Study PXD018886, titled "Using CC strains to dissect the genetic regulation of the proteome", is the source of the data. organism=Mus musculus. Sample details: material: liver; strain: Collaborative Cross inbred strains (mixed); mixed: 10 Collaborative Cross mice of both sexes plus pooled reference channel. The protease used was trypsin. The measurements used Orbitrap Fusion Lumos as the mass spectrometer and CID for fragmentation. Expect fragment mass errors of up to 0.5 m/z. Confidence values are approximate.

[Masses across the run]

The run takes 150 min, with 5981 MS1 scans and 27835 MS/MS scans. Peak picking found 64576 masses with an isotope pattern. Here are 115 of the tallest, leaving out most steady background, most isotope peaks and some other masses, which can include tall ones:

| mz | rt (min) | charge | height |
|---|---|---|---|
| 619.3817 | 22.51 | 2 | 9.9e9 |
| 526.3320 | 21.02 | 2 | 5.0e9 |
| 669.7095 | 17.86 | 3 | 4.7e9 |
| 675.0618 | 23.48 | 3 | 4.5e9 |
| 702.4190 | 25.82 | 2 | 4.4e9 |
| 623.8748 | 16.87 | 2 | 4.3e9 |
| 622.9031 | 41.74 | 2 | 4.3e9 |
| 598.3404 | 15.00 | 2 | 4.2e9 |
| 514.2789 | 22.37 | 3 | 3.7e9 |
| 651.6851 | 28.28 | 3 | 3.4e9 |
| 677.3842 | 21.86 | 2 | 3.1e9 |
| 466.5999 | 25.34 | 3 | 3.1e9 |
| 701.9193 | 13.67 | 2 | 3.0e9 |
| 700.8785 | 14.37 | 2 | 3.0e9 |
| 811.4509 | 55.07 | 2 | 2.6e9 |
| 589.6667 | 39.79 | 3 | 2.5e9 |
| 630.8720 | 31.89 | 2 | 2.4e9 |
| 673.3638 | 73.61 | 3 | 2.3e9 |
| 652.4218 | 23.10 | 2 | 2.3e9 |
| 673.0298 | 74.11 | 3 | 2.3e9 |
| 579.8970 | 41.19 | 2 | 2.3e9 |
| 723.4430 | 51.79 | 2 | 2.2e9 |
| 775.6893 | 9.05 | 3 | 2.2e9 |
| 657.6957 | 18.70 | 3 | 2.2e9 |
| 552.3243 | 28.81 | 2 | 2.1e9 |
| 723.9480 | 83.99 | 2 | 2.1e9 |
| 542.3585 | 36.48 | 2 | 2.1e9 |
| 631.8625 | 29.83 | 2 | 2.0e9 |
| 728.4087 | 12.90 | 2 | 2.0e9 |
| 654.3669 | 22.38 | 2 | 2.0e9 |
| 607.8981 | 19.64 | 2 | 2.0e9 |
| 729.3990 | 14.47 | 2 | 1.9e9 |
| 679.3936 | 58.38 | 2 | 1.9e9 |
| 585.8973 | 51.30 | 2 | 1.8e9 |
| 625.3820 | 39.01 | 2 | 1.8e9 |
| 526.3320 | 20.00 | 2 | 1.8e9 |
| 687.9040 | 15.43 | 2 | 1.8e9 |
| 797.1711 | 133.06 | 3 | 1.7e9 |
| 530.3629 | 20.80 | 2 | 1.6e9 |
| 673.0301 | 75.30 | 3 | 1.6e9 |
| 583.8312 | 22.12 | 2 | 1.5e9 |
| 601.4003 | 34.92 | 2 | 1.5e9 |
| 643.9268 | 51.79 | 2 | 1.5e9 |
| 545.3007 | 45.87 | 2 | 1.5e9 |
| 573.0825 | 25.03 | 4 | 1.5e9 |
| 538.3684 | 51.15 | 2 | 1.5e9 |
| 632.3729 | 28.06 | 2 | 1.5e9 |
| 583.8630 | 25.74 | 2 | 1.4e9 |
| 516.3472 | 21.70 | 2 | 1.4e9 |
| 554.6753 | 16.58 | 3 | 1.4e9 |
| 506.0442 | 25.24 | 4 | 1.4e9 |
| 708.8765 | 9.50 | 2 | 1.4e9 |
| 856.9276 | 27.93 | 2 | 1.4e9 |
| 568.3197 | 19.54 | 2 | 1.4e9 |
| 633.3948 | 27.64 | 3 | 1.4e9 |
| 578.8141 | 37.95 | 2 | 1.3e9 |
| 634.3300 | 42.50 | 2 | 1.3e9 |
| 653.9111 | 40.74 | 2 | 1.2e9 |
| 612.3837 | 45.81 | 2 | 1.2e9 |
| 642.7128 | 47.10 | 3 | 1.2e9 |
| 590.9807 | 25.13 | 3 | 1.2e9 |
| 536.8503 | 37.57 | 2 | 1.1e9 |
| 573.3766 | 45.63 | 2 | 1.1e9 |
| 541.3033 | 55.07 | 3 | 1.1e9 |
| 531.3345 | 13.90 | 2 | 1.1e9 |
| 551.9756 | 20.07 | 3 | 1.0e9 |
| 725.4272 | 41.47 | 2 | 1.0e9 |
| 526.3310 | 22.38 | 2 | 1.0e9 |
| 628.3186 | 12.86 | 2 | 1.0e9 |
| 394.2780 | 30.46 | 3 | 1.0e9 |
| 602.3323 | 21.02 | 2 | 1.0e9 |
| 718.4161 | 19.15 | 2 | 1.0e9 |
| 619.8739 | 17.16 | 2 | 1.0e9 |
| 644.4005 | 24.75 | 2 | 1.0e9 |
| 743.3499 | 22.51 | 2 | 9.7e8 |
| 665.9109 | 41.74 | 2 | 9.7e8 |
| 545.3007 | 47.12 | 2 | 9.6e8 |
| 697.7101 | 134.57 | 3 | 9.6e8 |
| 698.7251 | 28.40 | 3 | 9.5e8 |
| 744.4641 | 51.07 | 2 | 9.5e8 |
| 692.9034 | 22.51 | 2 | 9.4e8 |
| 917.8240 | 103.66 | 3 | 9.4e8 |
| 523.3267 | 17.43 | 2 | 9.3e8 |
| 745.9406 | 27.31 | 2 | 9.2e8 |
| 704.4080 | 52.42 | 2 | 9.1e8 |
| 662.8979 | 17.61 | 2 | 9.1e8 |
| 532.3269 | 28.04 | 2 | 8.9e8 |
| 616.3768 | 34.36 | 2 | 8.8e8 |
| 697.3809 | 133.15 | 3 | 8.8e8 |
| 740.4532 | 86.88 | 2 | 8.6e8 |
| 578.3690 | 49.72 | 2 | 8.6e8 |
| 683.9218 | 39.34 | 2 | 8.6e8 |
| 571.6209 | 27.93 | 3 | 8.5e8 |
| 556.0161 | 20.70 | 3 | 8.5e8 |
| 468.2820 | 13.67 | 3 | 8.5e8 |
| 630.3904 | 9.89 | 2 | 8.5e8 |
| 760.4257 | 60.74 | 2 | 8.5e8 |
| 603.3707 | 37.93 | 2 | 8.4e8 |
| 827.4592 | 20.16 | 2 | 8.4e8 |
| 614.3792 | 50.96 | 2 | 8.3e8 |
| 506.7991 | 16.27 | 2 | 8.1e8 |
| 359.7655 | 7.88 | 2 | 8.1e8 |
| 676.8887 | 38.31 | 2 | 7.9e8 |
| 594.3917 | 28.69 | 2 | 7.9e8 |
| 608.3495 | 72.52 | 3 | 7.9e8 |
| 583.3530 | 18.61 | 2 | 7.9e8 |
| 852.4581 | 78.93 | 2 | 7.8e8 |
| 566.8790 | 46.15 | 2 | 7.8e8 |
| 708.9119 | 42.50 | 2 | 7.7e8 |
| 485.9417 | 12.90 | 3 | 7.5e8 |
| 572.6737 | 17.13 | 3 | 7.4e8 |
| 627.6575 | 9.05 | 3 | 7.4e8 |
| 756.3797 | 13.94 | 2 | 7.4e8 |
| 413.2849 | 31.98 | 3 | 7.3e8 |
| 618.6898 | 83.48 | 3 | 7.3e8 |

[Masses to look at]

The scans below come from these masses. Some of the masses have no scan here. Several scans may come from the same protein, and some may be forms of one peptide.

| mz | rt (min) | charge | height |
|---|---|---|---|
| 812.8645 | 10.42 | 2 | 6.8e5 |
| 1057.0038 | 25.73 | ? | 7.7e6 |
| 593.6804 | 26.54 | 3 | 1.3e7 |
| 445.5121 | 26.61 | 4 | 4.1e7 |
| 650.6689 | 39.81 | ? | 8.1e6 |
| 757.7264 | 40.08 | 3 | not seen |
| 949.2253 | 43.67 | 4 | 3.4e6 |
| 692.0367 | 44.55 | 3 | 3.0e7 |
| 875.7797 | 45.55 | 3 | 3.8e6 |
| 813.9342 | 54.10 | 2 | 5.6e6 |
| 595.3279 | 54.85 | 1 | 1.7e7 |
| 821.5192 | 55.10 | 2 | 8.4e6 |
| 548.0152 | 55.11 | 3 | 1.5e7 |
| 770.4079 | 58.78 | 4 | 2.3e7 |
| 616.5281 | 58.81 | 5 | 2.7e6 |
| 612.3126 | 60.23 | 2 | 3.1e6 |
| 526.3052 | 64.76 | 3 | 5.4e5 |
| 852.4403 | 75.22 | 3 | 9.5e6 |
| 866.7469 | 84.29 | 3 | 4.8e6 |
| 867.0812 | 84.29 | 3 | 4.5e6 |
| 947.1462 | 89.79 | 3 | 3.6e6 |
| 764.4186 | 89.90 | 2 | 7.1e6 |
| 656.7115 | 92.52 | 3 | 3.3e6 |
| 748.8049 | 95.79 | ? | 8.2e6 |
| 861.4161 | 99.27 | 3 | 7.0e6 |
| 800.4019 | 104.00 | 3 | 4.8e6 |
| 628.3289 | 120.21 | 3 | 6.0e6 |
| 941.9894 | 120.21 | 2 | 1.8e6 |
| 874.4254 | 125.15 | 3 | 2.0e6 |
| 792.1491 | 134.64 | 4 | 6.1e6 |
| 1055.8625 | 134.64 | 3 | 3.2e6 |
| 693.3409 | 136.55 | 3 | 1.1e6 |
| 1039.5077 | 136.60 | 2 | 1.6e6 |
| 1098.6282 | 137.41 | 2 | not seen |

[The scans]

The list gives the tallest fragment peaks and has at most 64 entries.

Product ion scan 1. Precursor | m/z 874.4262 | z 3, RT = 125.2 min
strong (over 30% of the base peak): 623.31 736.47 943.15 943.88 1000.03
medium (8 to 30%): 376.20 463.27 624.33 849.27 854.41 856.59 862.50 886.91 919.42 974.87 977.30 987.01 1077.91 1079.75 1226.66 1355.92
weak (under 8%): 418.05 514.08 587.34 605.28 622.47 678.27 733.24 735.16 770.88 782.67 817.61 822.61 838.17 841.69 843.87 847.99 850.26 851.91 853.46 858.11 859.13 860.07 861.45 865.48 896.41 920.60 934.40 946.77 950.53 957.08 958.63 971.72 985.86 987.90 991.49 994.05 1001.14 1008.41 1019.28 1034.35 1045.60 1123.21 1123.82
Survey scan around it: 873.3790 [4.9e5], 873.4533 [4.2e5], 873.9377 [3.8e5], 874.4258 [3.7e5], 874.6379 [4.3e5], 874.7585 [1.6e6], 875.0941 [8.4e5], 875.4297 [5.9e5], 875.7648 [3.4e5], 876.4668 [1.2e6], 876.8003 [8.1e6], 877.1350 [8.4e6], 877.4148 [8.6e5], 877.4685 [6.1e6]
First choice: [TMT6plex]-GLADFWC[Carbamidomethyl]FEC[Carbamidomethyl]EQLIC[Carbamidomethyl]SK[TMT6plex]
Estimated probability: 99%
Protein: Protein PML (Pml, Q60953)
Identified fragments: 376.20: y1; 463.27: y2; 623.31: y3; 624.33: y3 isotope; 678.27: b9^2+; 733.24: b5; 736.47: y4; 849.27: y5; 850.26: y5 isotope; 851.91: y11^2+; 886.91: b12^2+; 919.42: b6; 920.60: b6 isotope; 943.88: b13^2+; 977.30: y6; 1000.03: b14^2+; 1079.75: b15^2+ or b7; 1226.66: b8

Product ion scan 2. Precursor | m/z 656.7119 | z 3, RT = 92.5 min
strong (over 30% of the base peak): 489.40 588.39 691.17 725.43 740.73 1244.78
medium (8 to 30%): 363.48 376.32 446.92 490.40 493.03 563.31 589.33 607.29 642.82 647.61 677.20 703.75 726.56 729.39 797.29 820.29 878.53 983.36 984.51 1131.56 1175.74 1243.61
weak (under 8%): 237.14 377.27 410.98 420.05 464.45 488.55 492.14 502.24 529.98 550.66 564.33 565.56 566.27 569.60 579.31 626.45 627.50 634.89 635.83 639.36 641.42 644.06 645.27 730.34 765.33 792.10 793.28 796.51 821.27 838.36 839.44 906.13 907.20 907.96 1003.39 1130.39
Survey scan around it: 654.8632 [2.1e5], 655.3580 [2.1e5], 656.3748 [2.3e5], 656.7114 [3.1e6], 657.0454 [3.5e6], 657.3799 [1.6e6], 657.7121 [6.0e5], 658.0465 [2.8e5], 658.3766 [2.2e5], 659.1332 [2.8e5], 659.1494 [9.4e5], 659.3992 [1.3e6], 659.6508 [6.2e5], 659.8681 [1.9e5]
First choice: [TMT6plex]-AYVPC[Carbamidomethyl]YFIHVLK[TMT6plex]
Estimated probability: 99%
Protein: Glycine N-methyltransferase (Gnmt, Q9QXF8)
Identified fragments: 363.48: y4^2+; 376.32: y1; 377.27: y1 isotope; 489.40: y2; 490.40: y2 isotope; 492.14: b6^2+; 563.31: b3; 564.33: b3 isotope; 588.39: y3; 589.33: y3 isotope; 691.17: b9^2+; 703.75: y9^2+; 725.43: y4; 740.73: b10^2+; 797.29: b11^2+; 820.29: b5; 983.36: b6; 1130.39: b7; 1243.61: b8

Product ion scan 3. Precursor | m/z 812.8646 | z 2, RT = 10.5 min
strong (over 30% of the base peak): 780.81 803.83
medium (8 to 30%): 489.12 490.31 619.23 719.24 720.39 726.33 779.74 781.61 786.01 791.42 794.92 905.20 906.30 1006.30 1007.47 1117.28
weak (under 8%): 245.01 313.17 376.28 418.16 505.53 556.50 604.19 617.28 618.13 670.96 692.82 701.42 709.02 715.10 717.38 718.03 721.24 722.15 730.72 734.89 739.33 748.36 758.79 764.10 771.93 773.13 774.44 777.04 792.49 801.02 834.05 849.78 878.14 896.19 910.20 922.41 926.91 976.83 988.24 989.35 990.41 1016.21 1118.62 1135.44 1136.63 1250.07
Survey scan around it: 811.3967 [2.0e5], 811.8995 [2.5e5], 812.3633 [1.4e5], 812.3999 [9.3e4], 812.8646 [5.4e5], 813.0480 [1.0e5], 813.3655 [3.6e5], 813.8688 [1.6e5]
First choice: [Acetyl]-MDEAETDATENK[TMT6plex]
Estimated probability: 99%
Protein: Polycomb group RING finger protein 6 (Pcgf6, Q99NA9)
Identified fragments: 376.28: y1; 418.16: b3; 489.12: b4; 490.31: y2; 618.13: b5; 619.23: y3; 719.24: b6; 720.39: y4; 721.24: y4 isotope; 726.33: y11^2+; 774.44: y5-NH3; 791.42: y5; 792.49: y5 isotope; 803.83: prec-H2O^2+; 905.20: b8; 988.24: b9-H2O; 1006.30: b9; 1007.47: y7; 1117.28: b10-H2O; 1135.44: b10

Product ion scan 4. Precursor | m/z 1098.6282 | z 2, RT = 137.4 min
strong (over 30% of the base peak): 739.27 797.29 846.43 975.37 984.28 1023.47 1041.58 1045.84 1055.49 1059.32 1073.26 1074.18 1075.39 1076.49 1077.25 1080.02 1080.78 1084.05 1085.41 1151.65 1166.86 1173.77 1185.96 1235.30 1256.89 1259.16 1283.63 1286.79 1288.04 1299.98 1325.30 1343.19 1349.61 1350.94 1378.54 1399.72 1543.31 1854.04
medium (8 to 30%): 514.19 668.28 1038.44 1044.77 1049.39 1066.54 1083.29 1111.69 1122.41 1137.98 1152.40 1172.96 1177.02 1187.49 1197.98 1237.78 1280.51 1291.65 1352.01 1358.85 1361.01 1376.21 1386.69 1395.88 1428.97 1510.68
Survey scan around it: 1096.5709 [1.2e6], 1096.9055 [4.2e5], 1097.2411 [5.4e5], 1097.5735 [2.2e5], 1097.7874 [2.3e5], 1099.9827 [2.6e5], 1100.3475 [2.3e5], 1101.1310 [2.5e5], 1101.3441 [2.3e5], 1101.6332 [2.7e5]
First choice: [TMT6plex]-LLGSMDEVVLLSPVPELR
Estimated probability: 90%
Protein: Anaphase-promoting complex subunit 1 (Anapc1, P53995)
Identified fragments: 514.19: y4; 797.29: y7; 846.43: b6; 975.37: b7; 1023.47: y9; 1122.41: y10; 1173.77: b9; 1286.79: b10; 1350.94: y12; 1352.01: y12 isotope; 1399.72: b11; 1854.04: y17

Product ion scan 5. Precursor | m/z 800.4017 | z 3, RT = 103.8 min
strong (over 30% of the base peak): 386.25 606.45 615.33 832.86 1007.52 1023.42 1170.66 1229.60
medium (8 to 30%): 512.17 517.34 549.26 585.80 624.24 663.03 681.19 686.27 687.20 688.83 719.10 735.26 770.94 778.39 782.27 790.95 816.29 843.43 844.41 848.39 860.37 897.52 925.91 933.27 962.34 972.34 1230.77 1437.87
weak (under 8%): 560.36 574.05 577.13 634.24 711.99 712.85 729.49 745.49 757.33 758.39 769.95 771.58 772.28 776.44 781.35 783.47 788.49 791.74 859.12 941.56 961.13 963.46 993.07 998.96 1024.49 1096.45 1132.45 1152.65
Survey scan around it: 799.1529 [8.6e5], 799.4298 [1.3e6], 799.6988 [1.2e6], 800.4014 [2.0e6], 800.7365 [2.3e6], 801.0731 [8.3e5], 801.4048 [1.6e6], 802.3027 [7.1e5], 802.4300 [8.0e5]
First choice: [TMT6plex]-SVTPMDYFPGLNLEGYPNR
Estimated probability: 99%
Protein: Alpha-aminoadipic semialdehyde synthase, mitochondrial (Aass, Q99K67)
Identified fragments: 386.25: y3; 517.34: b3; 549.26: y4; 585.80: b8^2+; 606.45: y5; 615.33: y11^2+; 634.24: b9^2+; 663.03: b10^2+; 688.83: y12^2+; 735.26: y6; 745.49: b5; 776.44: b12^2+; 832.86: b13^2+; 848.39: y7; 860.37: b6; 897.52: b14^2+; 925.91: b15^2+; 962.34: y8; 963.46: y8 isotope; 1007.52: b16^2+; 1023.42: b7; 1024.49: b7 isotope; 1132.45: y10; 1152.65: b8-H2O; 1170.66: b8; 1229.60: y11; 1230.77: y11 isotope; 1437.87: b11

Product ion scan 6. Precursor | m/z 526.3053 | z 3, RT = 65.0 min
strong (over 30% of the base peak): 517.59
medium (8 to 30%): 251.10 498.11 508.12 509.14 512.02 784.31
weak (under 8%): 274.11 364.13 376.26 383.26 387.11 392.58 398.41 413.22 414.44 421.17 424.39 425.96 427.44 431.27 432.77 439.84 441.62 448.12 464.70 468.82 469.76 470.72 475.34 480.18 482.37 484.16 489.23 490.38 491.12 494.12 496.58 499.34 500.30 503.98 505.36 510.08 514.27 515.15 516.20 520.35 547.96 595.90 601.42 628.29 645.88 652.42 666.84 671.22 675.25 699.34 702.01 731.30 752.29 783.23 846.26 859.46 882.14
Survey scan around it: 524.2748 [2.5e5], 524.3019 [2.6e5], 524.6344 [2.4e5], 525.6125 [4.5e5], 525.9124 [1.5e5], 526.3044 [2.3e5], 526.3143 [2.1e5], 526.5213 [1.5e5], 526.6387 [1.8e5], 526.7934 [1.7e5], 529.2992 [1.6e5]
First choice: [TMT6plex]-GSGVSNFAQLIVR
Estimated probability: 90%
Protein: Receptor-type tyrosine-protein phosphatase kappa (Ptprk, P35822)
Identified fragments: 251.10: y4^2+; 274.11: y2; 431.27: b3; 731.30: b6

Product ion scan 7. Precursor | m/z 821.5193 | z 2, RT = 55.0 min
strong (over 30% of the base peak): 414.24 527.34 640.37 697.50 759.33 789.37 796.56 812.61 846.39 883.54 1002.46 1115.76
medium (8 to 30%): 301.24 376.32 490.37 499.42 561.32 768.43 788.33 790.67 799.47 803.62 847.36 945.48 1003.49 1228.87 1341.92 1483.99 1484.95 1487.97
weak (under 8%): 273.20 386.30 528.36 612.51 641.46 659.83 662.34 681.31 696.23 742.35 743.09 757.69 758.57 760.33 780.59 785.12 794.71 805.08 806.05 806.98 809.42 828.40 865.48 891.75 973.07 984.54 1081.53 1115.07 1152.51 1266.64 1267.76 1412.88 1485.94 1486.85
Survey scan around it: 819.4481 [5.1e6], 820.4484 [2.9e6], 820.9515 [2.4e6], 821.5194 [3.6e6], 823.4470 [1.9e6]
First choice: [TMT6plex]-ALILGVSPTANK[TMT6plex]
Estimated probability: 99%
Protein: Mitochondrial import inner membrane translocase subunit TIM14 (Dnajc19, Q9CQV7)
Identified fragments: 273.20: a1; 301.24: b1; 376.32: y1; 386.30: a2; 414.24: b2; 490.37: y2; 499.42: a3; 527.34: b3; 528.36: b3 isotope; 561.32: y3; 612.51: a4; 640.37: b4; 641.46: b4 isotope; 662.34: y4; 697.50: b5; 742.35: y5-NH3; 759.33: y5; 760.33: y5 isotope; 796.56: b6; 812.61: prec-H2O^2+; 828.40: y6-H2O; 846.39: y6; 847.36: y6 isotope; 865.48: b7-H2O; 883.54: b7; 945.48: y7; 984.54: y8-H2O; 1002.46: y8; 1003.49: y8 isotope; 1081.53: b9; 1115.76: y9; 1152.51: b10; 1228.87: y10; 1266.64: b11; 1267.76: b11 isotope; 1341.92: y11

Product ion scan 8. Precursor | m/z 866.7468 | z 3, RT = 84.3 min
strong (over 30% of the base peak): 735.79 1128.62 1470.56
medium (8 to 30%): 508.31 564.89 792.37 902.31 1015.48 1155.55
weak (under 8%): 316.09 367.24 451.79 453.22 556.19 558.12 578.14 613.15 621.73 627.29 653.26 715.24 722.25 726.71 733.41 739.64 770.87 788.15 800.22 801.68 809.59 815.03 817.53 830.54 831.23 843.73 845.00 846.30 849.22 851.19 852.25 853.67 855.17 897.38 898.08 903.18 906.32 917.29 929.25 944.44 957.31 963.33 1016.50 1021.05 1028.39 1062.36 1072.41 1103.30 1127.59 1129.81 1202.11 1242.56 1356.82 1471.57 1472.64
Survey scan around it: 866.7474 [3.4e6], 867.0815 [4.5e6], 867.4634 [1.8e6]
First choice: [TMT6plex]-LQTTDNLLPMSPEEFDEM[Oxidation]SR
Estimated probability: 99%
Protein: Signal transducer and activator of transcription 1 (Stat1, P42225)
Identified fragments: 508.31: b7^2+; 564.89: b8^2+; 621.73: y10^2+; 653.26: y5; 735.79: y12^2+; 770.87: b12^2+; 792.37: y13^2+; 800.22: y6; 902.31: b6; 903.18: b6 isotope; 929.25: y7; 1015.48: b7; 1016.50: b7 isotope; 1128.62: b8 or y19^2+; 1155.55: y9; 1242.56: y10; 1356.82: b10; 1470.56: y12; 1471.57: y12 isotope

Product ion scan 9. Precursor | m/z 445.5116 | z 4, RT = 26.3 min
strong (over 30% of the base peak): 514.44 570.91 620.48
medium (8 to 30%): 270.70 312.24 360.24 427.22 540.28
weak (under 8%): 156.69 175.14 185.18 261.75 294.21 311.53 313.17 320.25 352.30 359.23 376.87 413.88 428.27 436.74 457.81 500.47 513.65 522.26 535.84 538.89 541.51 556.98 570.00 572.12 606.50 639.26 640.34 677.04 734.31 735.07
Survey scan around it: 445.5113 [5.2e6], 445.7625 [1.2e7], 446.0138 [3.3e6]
First choice: [TMT6plex]-SMVRPGGLLVIDHR
Estimated probability: 99%
Protein: Glycine N-methyltransferase (Gnmt, Q9QXF8)
Identified fragments: 270.70: y4^2+; 312.24: y2; 320.25: y5^2+; 427.22: y3; 428.27: y3 isotope; 457.81: b7^2+; 514.44: b8^2+; 540.28: y4; 570.91: b9^2+; 620.48: b10^2+; 639.26: y5; 640.34: y5 isotope

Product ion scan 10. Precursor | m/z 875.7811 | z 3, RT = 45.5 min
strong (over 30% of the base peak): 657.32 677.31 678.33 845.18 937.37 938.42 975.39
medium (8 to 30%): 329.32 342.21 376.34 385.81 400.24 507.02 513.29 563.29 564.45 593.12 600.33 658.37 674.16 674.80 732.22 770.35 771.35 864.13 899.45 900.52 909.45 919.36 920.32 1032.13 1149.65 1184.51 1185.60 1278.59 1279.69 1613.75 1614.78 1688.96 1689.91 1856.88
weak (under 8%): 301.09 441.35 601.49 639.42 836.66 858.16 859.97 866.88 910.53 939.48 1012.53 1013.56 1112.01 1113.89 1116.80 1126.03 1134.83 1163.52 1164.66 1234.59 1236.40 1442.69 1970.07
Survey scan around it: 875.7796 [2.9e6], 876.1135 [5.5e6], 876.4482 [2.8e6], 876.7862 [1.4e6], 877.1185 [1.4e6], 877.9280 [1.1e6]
First choice: [TMT6plex]-VAYNPYPEDYGDIEIGSHK[TMT6plex]
Estimated probability: 99%
Protein: Insulin receptor substrate 2 (Irs2, P81122)
Identified fragments: 329.32: y4^2+ or b1; 376.34: y1; 385.81: y5^2+; 400.24: b2; 507.02: y7^2+; 513.29: y2; 563.29: b3; 593.12: y9^2+; 600.33: y3; 601.49: y3 isotope; 639.42: y4-H2O; 657.32: y4; 658.37: y4 isotope; 674.80: y10^2+; 677.31: b4; 678.33: b4 isotope; 732.22: y11^2+; 770.35: y5; 771.35: y5 isotope; 845.18: y13^2+; 864.13: b13^2+; 899.45: y6; 900.52: y6 isotope; 909.45: a6; 919.36: b14-H2O^2+ or b6-H2O; 937.37: b6; 938.42: b6 isotope; 975.39: y15^2+; 1012.53: y7; 1032.13: y16^2+; 1113.89: y17^2+; 1163.52: b8; 1184.51: y9; 1278.59: b9; 1613.75: b12

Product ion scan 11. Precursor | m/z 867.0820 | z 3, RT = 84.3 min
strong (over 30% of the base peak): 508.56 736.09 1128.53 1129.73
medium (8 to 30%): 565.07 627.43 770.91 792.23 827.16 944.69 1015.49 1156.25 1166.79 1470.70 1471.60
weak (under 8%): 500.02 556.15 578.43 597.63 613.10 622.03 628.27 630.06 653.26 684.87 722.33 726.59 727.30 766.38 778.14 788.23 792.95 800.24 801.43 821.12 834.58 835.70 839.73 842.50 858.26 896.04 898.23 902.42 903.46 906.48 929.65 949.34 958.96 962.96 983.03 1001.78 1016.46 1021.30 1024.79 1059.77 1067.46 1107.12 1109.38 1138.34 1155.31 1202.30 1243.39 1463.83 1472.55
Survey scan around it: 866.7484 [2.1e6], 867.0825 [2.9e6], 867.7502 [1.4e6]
First choice: [TMT6plex]-LQTTDNLLPMSPEEFDEM[Oxidation]SR selected as M+1
Estimated probability: 99%
Protein: Signal transducer and activator of transcription 1 (Stat1, P42225)
Identified fragments: 508.56: b7^2+; 565.07: b8^2+; 653.26: y5; 722.33: b11^2+; 736.09: y12^2+; 770.91: b12^2+; 792.23: y13^2+; 800.24: y6; 902.42: b6; 1015.49: b7; 1016.46: b7 isotope; 1128.53: b8 or y19^2+; 1138.34: y9-NH3; 1155.31: y9; 1470.70: y12; 1471.60: y12 isotope

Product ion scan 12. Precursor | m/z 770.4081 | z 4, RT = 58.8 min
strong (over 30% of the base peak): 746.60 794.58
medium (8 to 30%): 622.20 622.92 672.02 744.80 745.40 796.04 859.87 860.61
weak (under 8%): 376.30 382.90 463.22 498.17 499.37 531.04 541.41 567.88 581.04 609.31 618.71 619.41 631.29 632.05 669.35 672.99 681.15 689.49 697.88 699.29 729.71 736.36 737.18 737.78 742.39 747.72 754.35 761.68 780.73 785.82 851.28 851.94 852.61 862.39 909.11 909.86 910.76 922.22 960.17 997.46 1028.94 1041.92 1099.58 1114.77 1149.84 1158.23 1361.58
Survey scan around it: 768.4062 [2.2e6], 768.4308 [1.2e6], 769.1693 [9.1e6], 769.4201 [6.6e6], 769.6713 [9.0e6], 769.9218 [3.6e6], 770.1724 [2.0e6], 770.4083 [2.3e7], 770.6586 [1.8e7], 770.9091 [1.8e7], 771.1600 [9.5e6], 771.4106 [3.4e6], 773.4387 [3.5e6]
First choice: [TMT6plex]-AHMVTLDYTVQVPGTGRDGSPGFSK[TMT6plex]
Estimated probability: 99%
Protein: Glycine N-methyltransferase (Gnmt, Q9QXF8)
Identified fragments: 376.30: y1; 382.90: y5^2+; 498.17: y13^3+; 499.37: b7^2+; 581.04: b8^2+; 631.29: b9^2+; 672.02: b10-H2O^2+; 681.15: b10^2+; 744.80: b11^2+; 746.60: y13^2+; 794.58: b12^2+; 796.04: y14^2+; 859.87: y15^2+; 909.86: y16^2+; 960.17: y17^2+; 1028.94: b17^2+; 1158.23: b20^2+

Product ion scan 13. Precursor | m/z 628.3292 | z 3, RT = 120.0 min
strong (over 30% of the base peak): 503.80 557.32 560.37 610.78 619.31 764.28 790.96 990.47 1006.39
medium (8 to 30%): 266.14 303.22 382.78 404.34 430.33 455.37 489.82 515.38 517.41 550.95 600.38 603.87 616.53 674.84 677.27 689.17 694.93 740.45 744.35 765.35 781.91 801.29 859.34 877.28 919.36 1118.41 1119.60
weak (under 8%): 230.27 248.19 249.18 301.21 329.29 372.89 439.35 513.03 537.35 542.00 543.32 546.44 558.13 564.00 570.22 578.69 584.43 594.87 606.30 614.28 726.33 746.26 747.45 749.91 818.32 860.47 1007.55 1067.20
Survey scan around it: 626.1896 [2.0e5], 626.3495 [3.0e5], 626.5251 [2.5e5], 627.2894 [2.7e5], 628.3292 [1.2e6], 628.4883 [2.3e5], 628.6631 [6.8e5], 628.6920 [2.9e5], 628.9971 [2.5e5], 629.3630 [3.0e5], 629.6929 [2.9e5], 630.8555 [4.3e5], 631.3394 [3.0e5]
First choice: [TMT6plex]-LC[Carbamidomethyl]LQDFISC[Carbamidomethyl]ITQR
Estimated probability: 99%
Protein: Protein PML (Pml, Q60953)
Identified fragments: 303.22: y2; 382.78: y6^2+; 404.34: y3; 430.33: y7-H2O^2+ or b5^2+; 439.35: y7^2+; 503.80: b6^2+; 513.03: y8^2+; 517.41: y4; 560.37: b7^2+; 570.22: y9^2+; 594.87: b8-H2O^2+; 603.87: b8^2+; 616.53: b3; 674.84: b9-H2O^2+; 677.27: y5; 726.33: b4-H2O; 740.45: b10^2+; 744.35: b4; 746.26: y6-H2O; 747.45: y6-H2O isotope; 764.28: y6; 765.35: y6 isotope; 781.91: b11-H2O^2+; 790.96: b11^2+; 859.34: b5; 860.47: b5 isotope; 877.28: y7; 1006.39: b6; 1007.55: b6 isotope; 1119.60: b7

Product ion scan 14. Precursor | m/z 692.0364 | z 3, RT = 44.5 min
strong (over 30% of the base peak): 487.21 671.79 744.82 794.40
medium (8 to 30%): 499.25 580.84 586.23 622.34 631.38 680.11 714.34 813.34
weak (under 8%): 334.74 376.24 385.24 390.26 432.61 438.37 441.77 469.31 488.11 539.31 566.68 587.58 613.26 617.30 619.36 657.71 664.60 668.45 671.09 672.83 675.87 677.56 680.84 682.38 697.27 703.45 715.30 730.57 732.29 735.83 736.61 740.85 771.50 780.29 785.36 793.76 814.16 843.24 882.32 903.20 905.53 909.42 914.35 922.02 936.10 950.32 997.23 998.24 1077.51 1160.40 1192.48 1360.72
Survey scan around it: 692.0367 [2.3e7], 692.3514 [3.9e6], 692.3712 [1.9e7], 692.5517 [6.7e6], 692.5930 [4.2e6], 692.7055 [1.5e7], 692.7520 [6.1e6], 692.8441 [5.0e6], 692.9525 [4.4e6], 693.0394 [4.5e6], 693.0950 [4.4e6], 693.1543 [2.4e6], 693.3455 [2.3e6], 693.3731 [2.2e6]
Compared with scan 12, the neutral mass is about 1004.52 Da lighter. Shared peaks include scan 12's b7^2+, b8^2+, b9^2+, b10^2+, b11^2+ and b12^2+.
First choice: [TMT6plex]-AHMVTLDYTVQVPGTGR
Estimated probability: 99%
Protein: Glycine N-methyltransferase (Gnmt, Q9QXF8)
Identified fragments: 441.77: b6^2+; 487.21: y5; 488.11: y5 isotope; 499.25: b7^2+; 580.84: b8^2+; 586.23: y6; 622.34: b9-H2O^2+; 631.38: b9^2+; 671.79: b10-H2O^2+; 680.84: b10^2+; 714.34: y7; 715.30: y7 isotope; 735.83: b11-H2O^2+; 744.82: b11^2+; 785.36: b12-H2O^2+; 794.40: b12^2+; 813.34: y8; 814.16: y8 isotope; 914.35: y9; 922.02: b15^2+; 1077.51: y10; 1192.48: y11

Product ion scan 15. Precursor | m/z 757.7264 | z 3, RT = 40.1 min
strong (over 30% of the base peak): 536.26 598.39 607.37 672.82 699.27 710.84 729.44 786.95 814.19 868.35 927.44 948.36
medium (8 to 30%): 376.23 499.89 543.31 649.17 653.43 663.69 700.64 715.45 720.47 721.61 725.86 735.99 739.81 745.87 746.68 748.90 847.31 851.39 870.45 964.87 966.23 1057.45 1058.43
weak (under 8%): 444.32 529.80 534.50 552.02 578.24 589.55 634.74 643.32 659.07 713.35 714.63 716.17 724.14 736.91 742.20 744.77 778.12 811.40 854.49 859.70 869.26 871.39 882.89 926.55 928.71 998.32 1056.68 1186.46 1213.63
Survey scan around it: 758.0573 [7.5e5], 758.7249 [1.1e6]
First choice: [TMT6plex]-HLYLNQSQMLDYC[Carbamidomethyl]K[TMT6plex]
Estimated probability: 99%
Protein: 3-alpha-hydroxysteroid dehydrogenase type 1 (Akr1c14, Q91WT7)
Identified fragments: 376.23: y1; 499.89: b6^2+; 529.80: y6^2+; 536.26: y2; 543.31: b7^2+; 598.39: b8-H2O^2+; 607.37: b8^2+; 643.32: b3; 663.69: b9-H2O^2+; 672.82: b9^2+; 699.27: y3; 720.47: b10-H2O^2+; 729.44: b10^2+; 786.95: b11^2+; 814.19: y4; 868.35: b12^2+; 870.45: b5; 871.39: b5 isotope; 927.44: y5; 948.36: b13^2+; 1058.43: y6; 1186.46: y7; 1213.63: b8

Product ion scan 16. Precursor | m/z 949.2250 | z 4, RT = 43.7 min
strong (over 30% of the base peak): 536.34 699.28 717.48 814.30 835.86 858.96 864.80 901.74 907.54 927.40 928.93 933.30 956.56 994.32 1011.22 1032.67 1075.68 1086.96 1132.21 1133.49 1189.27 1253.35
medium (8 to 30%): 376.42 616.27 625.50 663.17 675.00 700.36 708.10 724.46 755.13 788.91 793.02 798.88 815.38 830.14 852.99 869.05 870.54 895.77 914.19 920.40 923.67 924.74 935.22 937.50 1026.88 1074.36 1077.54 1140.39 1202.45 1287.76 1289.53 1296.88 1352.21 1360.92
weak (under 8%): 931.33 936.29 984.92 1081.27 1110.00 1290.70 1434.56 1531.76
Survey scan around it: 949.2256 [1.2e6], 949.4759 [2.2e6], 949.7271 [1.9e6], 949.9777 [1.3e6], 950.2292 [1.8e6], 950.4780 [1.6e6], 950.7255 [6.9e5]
Compared with scan 15, the neutral mass is about 1522.71 Da heavier. The peaks in common include that scan's y2, y3, y4 and y5. Moved by the same mass, divided by the ion's charge: scan 15's b9^2+ to 1434.56 (b19^2+ here).
First choice: [TMT6plex]-YK[TMT6plex]PVC[Carbamidomethyl]NQVEC[Carbamidomethyl]HLYLNQSQM[Oxidation]LDYC[Carbamidomethyl]K[TMT6plex]
Estimated probability: 99%
Protein: 3-alpha-hydroxysteroid dehydrogenase type 1 (Akr1c14, Q91WT7)
Identified fragments: 536.34: y2; 663.17: b12^3+; 675.00: b7^2+; 699.28: y3; 700.36: y3 isotope; 717.48: b13^3+; 724.46: b8^2+; 755.13: b14^3+; 788.91: b9^2+; 793.02: b15^3+; 814.30: y4; 815.38: y4 isotope; 835.86: b16^3+; 858.96: y18^3+; 864.80: b17^3+; 869.05: b10^2+; 907.54: b18^3+; 927.40: y5; 937.50: b11^2+; 956.56: b19^3+; 984.92: b12-H2O^2+; 994.32: b12^2+ or b20^3+; 1032.67: b21^3+; 1074.36: y6; 1075.68: b13^2+; 1086.96: b22^3+; 1110.00: y15^2+; 1132.21: b14^2+; 1140.39: b23^3+; 1189.27: b15^2+; 1202.45: y7; 1253.35: b16^2+; 1287.76: y18^2+ or b17-H2O^2+; 1289.53: y8; 1290.70: y8 isotope; 1296.88: b17^2+; 1360.92: b18^2+; 1434.56: b19^2+; 1531.76: y10

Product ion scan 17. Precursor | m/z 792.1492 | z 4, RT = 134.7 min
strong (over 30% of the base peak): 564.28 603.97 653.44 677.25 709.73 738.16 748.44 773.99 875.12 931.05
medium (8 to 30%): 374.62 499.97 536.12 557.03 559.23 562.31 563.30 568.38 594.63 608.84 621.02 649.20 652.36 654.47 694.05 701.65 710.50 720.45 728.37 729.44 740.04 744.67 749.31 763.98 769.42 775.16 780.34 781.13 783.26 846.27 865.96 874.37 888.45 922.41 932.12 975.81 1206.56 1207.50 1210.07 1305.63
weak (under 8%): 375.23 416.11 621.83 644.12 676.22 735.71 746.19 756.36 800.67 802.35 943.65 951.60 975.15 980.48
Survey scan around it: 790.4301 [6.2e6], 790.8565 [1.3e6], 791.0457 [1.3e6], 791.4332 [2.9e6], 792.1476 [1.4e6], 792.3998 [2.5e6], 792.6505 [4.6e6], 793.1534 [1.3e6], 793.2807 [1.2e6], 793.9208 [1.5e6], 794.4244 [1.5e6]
First choice: [TMT6plex]-DVLSGDGFDAVIC[Carbamidomethyl]LGNSFAHLPDC[Carbamidomethyl]K[TMT6plex]
Estimated probability: 99%
Protein: Glycine N-methyltransferase (Gnmt, Q9QXF8)
Identified fragments: 416.11: a2; 499.97: y6^2+; 603.97: b10^2+; 608.84: y8^2+; 652.36: y9^2+; 653.44: b11^2+; 709.73: b12^2+ or y10^2+; 738.16: y11^2+; 748.44: y4; 749.31: y4 isotope; 874.37: y13^2+; 875.12: b15^2+; 931.05: y14^2+; 975.81: b17^2+; 1206.56: b10; 1207.50: b10 isotope; 1210.07: b21^2+; 1305.63: b11

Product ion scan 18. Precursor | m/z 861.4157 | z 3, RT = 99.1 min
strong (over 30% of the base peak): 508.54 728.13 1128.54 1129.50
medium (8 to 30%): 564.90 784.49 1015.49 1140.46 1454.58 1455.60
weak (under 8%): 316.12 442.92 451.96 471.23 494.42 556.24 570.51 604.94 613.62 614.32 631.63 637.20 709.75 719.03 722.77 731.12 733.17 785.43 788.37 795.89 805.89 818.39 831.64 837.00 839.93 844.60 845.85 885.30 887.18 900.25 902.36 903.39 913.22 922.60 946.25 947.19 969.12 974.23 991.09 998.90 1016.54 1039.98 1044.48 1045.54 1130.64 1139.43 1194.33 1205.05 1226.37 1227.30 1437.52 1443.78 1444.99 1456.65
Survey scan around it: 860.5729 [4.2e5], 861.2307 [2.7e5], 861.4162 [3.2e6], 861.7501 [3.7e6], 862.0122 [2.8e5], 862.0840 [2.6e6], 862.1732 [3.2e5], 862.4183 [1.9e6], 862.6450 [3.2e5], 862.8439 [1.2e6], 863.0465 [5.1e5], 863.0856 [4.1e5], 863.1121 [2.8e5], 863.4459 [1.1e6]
Against scan 8, this peptide measures about 15.99 Da lighter. The peaks in common include scan 8's b6, b7, b7^2+ and b8^2+. Shifted by that mass, divided by the ion's charge: scan 8's y7 to 913.22, y9 to 1139.43, y10 to 1226.37, y12 to 1454.58, y12^2+ to 728.13.
First choice: [TMT6plex]-LQTTDNLLPMSPEEFDEMSR
Estimated probability: 99%
Protein: Signal transducer and activator of transcription 1 (Stat1, P42225)
Identified fragments: 508.54: b7^2+; 564.90: b8^2+; 728.13: y12^2+; 784.49: y13^2+ or y6; 902.36: b6; 903.39: b6 isotope; 913.22: y7; 1015.49: b7; 1016.54: b7 isotope; 1128.54: b8; 1129.50: b8 isotope; 1139.43: y9; 1226.37: y10; 1454.58: y12

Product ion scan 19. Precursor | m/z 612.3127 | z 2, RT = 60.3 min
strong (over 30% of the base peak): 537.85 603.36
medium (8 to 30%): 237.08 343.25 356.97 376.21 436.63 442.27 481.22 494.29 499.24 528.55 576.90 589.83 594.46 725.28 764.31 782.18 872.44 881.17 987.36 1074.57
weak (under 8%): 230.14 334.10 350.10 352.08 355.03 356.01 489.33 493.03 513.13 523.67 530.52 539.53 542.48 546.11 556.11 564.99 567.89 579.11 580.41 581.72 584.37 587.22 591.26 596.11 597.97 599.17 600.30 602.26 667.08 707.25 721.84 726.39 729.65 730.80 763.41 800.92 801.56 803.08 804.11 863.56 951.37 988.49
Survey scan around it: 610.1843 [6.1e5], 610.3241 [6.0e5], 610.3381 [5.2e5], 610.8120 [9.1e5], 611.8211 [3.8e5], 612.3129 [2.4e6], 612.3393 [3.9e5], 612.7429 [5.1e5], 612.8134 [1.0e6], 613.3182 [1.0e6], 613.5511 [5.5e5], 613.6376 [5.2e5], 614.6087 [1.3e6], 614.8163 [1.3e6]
First choice: [TMT6plex]-IVGPEFDSM
Estimated probability: 99%
Protein: Signal transducer and activator of transcription 1 (Stat1, P42225)
Identified fragments: 237.08: y2; 334.10: y3-H2O; 343.25: b1; 352.08: y3; 442.27: b2; 481.22: b3-H2O; 499.24: b3 or y4; 603.36: prec-H2O^2+; 725.28: y6 or b5; 764.31: y7-H2O; 782.18: y7; 872.44: b6; 881.17: y8; 987.36: b7; 988.49: b7 isotope; 1074.57: b8

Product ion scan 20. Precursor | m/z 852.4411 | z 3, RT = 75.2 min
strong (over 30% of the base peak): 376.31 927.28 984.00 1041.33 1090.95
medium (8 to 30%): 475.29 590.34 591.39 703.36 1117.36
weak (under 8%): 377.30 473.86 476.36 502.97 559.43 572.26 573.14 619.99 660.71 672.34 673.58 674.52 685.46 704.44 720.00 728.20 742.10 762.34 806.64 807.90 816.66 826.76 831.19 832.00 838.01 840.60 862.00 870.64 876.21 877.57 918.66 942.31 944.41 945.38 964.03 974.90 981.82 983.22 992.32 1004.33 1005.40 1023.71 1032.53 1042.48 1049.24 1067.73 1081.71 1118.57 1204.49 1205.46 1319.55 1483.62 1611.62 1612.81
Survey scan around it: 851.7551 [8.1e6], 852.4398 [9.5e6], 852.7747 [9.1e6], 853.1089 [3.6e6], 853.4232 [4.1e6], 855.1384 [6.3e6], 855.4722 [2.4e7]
First choice: [TMT6plex]-DQM[Oxidation]QQQLSDYEQLLDVK[TMT6plex]
Estimated probability: 99%
Protein: Lamin-B1 (Lmnb1, P14733)
Identified fragments: 376.31: y1; 377.30: y1 isotope; 475.29: y2; 476.36: y2 isotope; 572.26: y3-H2O; 590.34: y3; 591.39: y3 isotope; 685.46: y4-H2O; 703.36: y4; 704.44: y4 isotope; 720.00: y10^2+; 816.66: y5; 840.60: y12^2+; 876.21: b5; 927.28: b13^2+; 944.41: y6; 1004.33: b6; 1005.40: b6 isotope; 1041.33: b15^2+; 1090.95: b16^2+; 1117.36: b7; 1204.49: b8; 1319.55: b9; 1611.62: b11

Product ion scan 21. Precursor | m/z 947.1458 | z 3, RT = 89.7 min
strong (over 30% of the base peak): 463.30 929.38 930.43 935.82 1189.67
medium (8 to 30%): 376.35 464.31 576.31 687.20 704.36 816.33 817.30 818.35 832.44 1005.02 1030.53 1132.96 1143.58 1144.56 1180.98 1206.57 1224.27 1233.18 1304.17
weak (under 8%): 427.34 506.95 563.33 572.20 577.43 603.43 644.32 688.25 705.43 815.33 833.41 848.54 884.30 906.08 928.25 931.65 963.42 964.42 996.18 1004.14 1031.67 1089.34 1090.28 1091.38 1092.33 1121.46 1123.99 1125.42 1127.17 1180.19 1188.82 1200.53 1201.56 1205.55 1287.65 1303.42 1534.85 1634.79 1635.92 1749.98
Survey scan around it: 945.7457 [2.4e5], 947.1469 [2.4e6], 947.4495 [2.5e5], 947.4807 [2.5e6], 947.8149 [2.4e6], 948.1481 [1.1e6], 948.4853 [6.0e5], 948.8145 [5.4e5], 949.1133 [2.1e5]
First choice: [TMT6plex]-DN[Deamidated]NIEITLGSDMTNQMQQLSK[TMT6plex]
Estimated probability: 50%
Other contenders: [TMT6plex]-DNN[Deamidated]IEITLGSDMTNQMQQLSK[TMT6plex] (prob. 45%)
Too few site-determining ions to place the modification firmly.
Protein: Alpha-aminoadipic semialdehyde synthase, mitochondrial (Aass, Q99K67)
Identified fragments under the best match: 376.35: y1; 463.30: y2; 464.31: y2 isotope; 576.31: y3; 577.43: y3 isotope; 603.43: y8^2+; 644.32: b10^2+; 687.20: b4; 688.25: b4 isotope; 704.36: y4; 705.43: y4 isotope; 815.33: y5-NH3; 816.33: b5; 832.44: y5; 833.41: y5 isotope; 929.38: b6; 963.42: y6; 1030.53: b7; 1031.67: b7 isotope; 1132.96: b18^2+; 1143.58: b8; 1144.56: b8 isotope; 1180.19: b19-H2O^2+; 1200.53: b9; 1205.55: y8; 1287.65: b10; 1634.79: b13

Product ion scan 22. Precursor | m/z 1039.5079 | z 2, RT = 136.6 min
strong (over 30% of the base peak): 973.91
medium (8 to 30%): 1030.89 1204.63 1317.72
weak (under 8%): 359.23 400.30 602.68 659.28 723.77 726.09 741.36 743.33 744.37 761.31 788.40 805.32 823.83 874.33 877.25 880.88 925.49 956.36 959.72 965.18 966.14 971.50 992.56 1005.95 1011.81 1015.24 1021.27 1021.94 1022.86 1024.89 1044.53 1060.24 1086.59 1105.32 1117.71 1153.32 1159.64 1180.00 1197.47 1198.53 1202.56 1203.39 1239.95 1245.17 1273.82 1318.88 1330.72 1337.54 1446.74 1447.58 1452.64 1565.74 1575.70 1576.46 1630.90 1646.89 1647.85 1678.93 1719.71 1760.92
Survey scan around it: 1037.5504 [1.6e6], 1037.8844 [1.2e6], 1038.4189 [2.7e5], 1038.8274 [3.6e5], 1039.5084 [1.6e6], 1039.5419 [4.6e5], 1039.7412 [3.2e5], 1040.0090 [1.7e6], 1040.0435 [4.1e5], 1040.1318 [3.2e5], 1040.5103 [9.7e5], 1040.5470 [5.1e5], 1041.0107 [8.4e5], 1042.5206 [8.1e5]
First choice: [TMT6plex]-EPSFDNWVIEEANWL
Estimated probability: 99%
Protein: Glycine N-methyltransferase (Gnmt, Q9QXF8)
Identified fragments: 359.23: b1; 743.33: y6-H2O; 761.31: y6; 874.33: y7; 973.91: y8; 1105.32: b7; 1204.63: b8; 1317.72: b9; 1318.88: b9 isotope; 1446.74: b10; 1447.58: b10 isotope; 1575.70: b11; 1646.89: b12; 1647.85: b12 isotope; 1719.71: y14; 1760.92: b13

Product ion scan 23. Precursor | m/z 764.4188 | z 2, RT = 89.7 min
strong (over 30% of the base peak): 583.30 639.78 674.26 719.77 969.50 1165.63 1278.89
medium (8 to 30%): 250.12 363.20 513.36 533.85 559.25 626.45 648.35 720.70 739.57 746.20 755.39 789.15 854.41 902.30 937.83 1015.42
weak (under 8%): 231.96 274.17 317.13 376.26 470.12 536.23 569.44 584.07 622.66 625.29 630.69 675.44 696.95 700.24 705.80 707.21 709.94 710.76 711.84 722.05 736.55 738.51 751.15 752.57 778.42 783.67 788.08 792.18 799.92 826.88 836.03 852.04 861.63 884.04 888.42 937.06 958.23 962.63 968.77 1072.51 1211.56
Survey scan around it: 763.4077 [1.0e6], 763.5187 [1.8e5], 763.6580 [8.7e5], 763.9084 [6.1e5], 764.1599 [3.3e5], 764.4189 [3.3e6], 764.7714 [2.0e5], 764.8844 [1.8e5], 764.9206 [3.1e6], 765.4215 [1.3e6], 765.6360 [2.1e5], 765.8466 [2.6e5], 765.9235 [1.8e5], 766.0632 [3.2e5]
First choice: [TMT6plex]-SPVLLDDPVLC[Carbamidomethyl]A
Estimated probability: 99%
Protein: 3-alpha-hydroxysteroid dehydrogenase type 1 (Akr1c14, Q91WT7)
Identified fragments: 231.96: y2-H2O; 250.12: y2; 317.13: b1; 363.20: y3; 513.36: b3; 559.25: y5; 626.45: b4; 674.26: y6; 675.44: y6 isotope; 739.57: b5; 755.39: prec-H2O^2+; 789.15: y7; 854.41: b6; 902.30: y8; 969.50: b7; 1015.42: y9; 1165.63: b9; 1211.56: y11; 1278.89: b10

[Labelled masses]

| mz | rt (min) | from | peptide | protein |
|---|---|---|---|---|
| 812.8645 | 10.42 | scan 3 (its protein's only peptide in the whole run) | [Acetyl]-MDEAETDATENK[TMT6plex] | Pcgf6 (rests on one peptide) |
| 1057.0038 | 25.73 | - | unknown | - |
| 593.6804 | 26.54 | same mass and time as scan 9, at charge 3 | [TMT6plex]-SMVRPGGLLVIDHR | Gnmt |
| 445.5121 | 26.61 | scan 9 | [TMT6plex]-SMVRPGGLLVIDHR | Gnmt |
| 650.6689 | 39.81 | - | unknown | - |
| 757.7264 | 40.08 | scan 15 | [TMT6plex]-HLYLNQSQMLDYC[Carbamidomethyl]K[TMT6plex] | Akr1c14 |
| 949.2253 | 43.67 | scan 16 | [TMT6plex]-YK[TMT6plex]PVC[Carbamidomethyl]NQVEC[Carbamidomethyl]HLYLNQSQM[Oxidation]LDYC[Carbamidomethyl]K[TMT6plex] | Akr1c14 |
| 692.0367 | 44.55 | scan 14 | [TMT6plex]-AHMVTLDYTVQVPGTGR | Gnmt |
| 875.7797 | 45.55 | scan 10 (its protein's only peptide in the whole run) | [TMT6plex]-VAYNPYPEDYGDIEIGSHK[TMT6plex] | Irs2 (rests on one peptide) |
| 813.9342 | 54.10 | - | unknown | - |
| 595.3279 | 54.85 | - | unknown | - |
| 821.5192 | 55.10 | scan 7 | [TMT6plex]-ALILGVSPTANK[TMT6plex] | Dnajc19 |
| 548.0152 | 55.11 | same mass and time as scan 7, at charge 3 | [TMT6plex]-ALILGVSPTANK[TMT6plex] | Dnajc19 |
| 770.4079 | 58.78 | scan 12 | [TMT6plex]-AHMVTLDYTVQVPGTGRDGSPGFSK[TMT6plex] | Gnmt |
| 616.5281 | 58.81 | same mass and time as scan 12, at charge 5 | [TMT6plex]-AHMVTLDYTVQVPGTGRDGSPGFSK[TMT6plex] | Gnmt |
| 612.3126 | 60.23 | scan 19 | [TMT6plex]-IVGPEFDSM | Stat1 |
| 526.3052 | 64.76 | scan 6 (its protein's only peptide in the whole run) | [TMT6plex]-GSGVSNFAQLIVR | Ptprk (rests on one peptide) |
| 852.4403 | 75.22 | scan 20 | [TMT6plex]-DQM[Oxidation]QQQLSDYEQLLDVK[TMT6plex] | Lmnb1 |
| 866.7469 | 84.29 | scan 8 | [TMT6plex]-LQTTDNLLPMSPEEFDEM[Oxidation]SR | Stat1 |
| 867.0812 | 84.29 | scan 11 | [TMT6plex]-LQTTDNLLPMSPEEFDEM[Oxidation]SR selected as M+1 | Stat1 |
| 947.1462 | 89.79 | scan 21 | [TMT6plex]-DN[Deamidated]NIEITLGSDMTNQMQQLSK[TMT6plex] (site uncertain) | Aass |
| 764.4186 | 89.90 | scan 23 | [TMT6plex]-SPVLLDDPVLC[Carbamidomethyl]A | Akr1c14 |
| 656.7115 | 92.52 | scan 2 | [TMT6plex]-AYVPC[Carbamidomethyl]YFIHVLK[TMT6plex] | Gnmt |
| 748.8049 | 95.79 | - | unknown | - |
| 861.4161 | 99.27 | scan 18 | [TMT6plex]-LQTTDNLLPMSPEEFDEMSR | Stat1 |
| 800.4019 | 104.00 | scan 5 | [TMT6plex]-SVTPMDYFPGLNLEGYPNR | Aass |
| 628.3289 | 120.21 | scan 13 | [TMT6plex]-LC[Carbamidomethyl]LQDFISC[Carbamidomethyl]ITQR | Pml |
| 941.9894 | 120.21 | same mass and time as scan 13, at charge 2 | [TMT6plex]-LC[Carbamidomethyl]LQDFISC[Carbamidomethyl]ITQR | Pml |
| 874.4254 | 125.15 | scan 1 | [TMT6plex]-GLADFWC[Carbamidomethyl]FEC[Carbamidomethyl]EQLIC[Carbamidomethyl]SK[TMT6plex] | Pml |
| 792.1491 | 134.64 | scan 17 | [TMT6plex]-DVLSGDGFDAVIC[Carbamidomethyl]LGNSFAHLPDC[Carbamidomethyl]K[TMT6plex] | Gnmt |
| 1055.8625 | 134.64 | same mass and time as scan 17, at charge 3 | [TMT6plex]-DVLSGDGFDAVIC[Carbamidomethyl]LGNSFAHLPDC[Carbamidomethyl]K[TMT6plex] | Gnmt |
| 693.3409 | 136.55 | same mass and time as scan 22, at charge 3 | [TMT6plex]-EPSFDNWVIEEANWL | Gnmt |
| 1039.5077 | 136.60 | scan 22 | [TMT6plex]-EPSFDNWVIEEANWL | Gnmt |
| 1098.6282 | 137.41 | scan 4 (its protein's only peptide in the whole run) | [TMT6plex]-LLGSMDEVVLLSPVPELR | Anapc1 (rests on one peptide) |

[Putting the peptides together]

- Scans 1 and 13: 2 peptides of Protein PML (Pml, Q60953). These scans cover residues 139-155 and 385-397 of its 885 residues.
- Scans 2, 9, 12, 14, 17 and 22: 6 peptides of Glycine N-methyltransferase (Gnmt, Q9QXF8). These scans cover residues 105-119, 124-148, 163-176, 214-238 and 279-290 of its 293 residues.
- Scans 5 and 21: 2 peptides of Alpha-aminoadipic semialdehyde synthase, mitochondrial (Aass, Q99K67). These scans cover residues 502-522 and 685-703 of its 926 residues.
- Scans 8, 11, 18 and 19: 2 peptides of Signal transducer and activator of transcription 1 (Stat1, P42225). These scans cover residues 717-745 of its 749 residues.
- Scans 15, 16 and 23: 3 peptides of 3-alpha-hydroxysteroid dehydrogenase type 1 (Akr1c14, Q91WT7). These scans cover residues 184-207 and 232-243 of its 323 residues.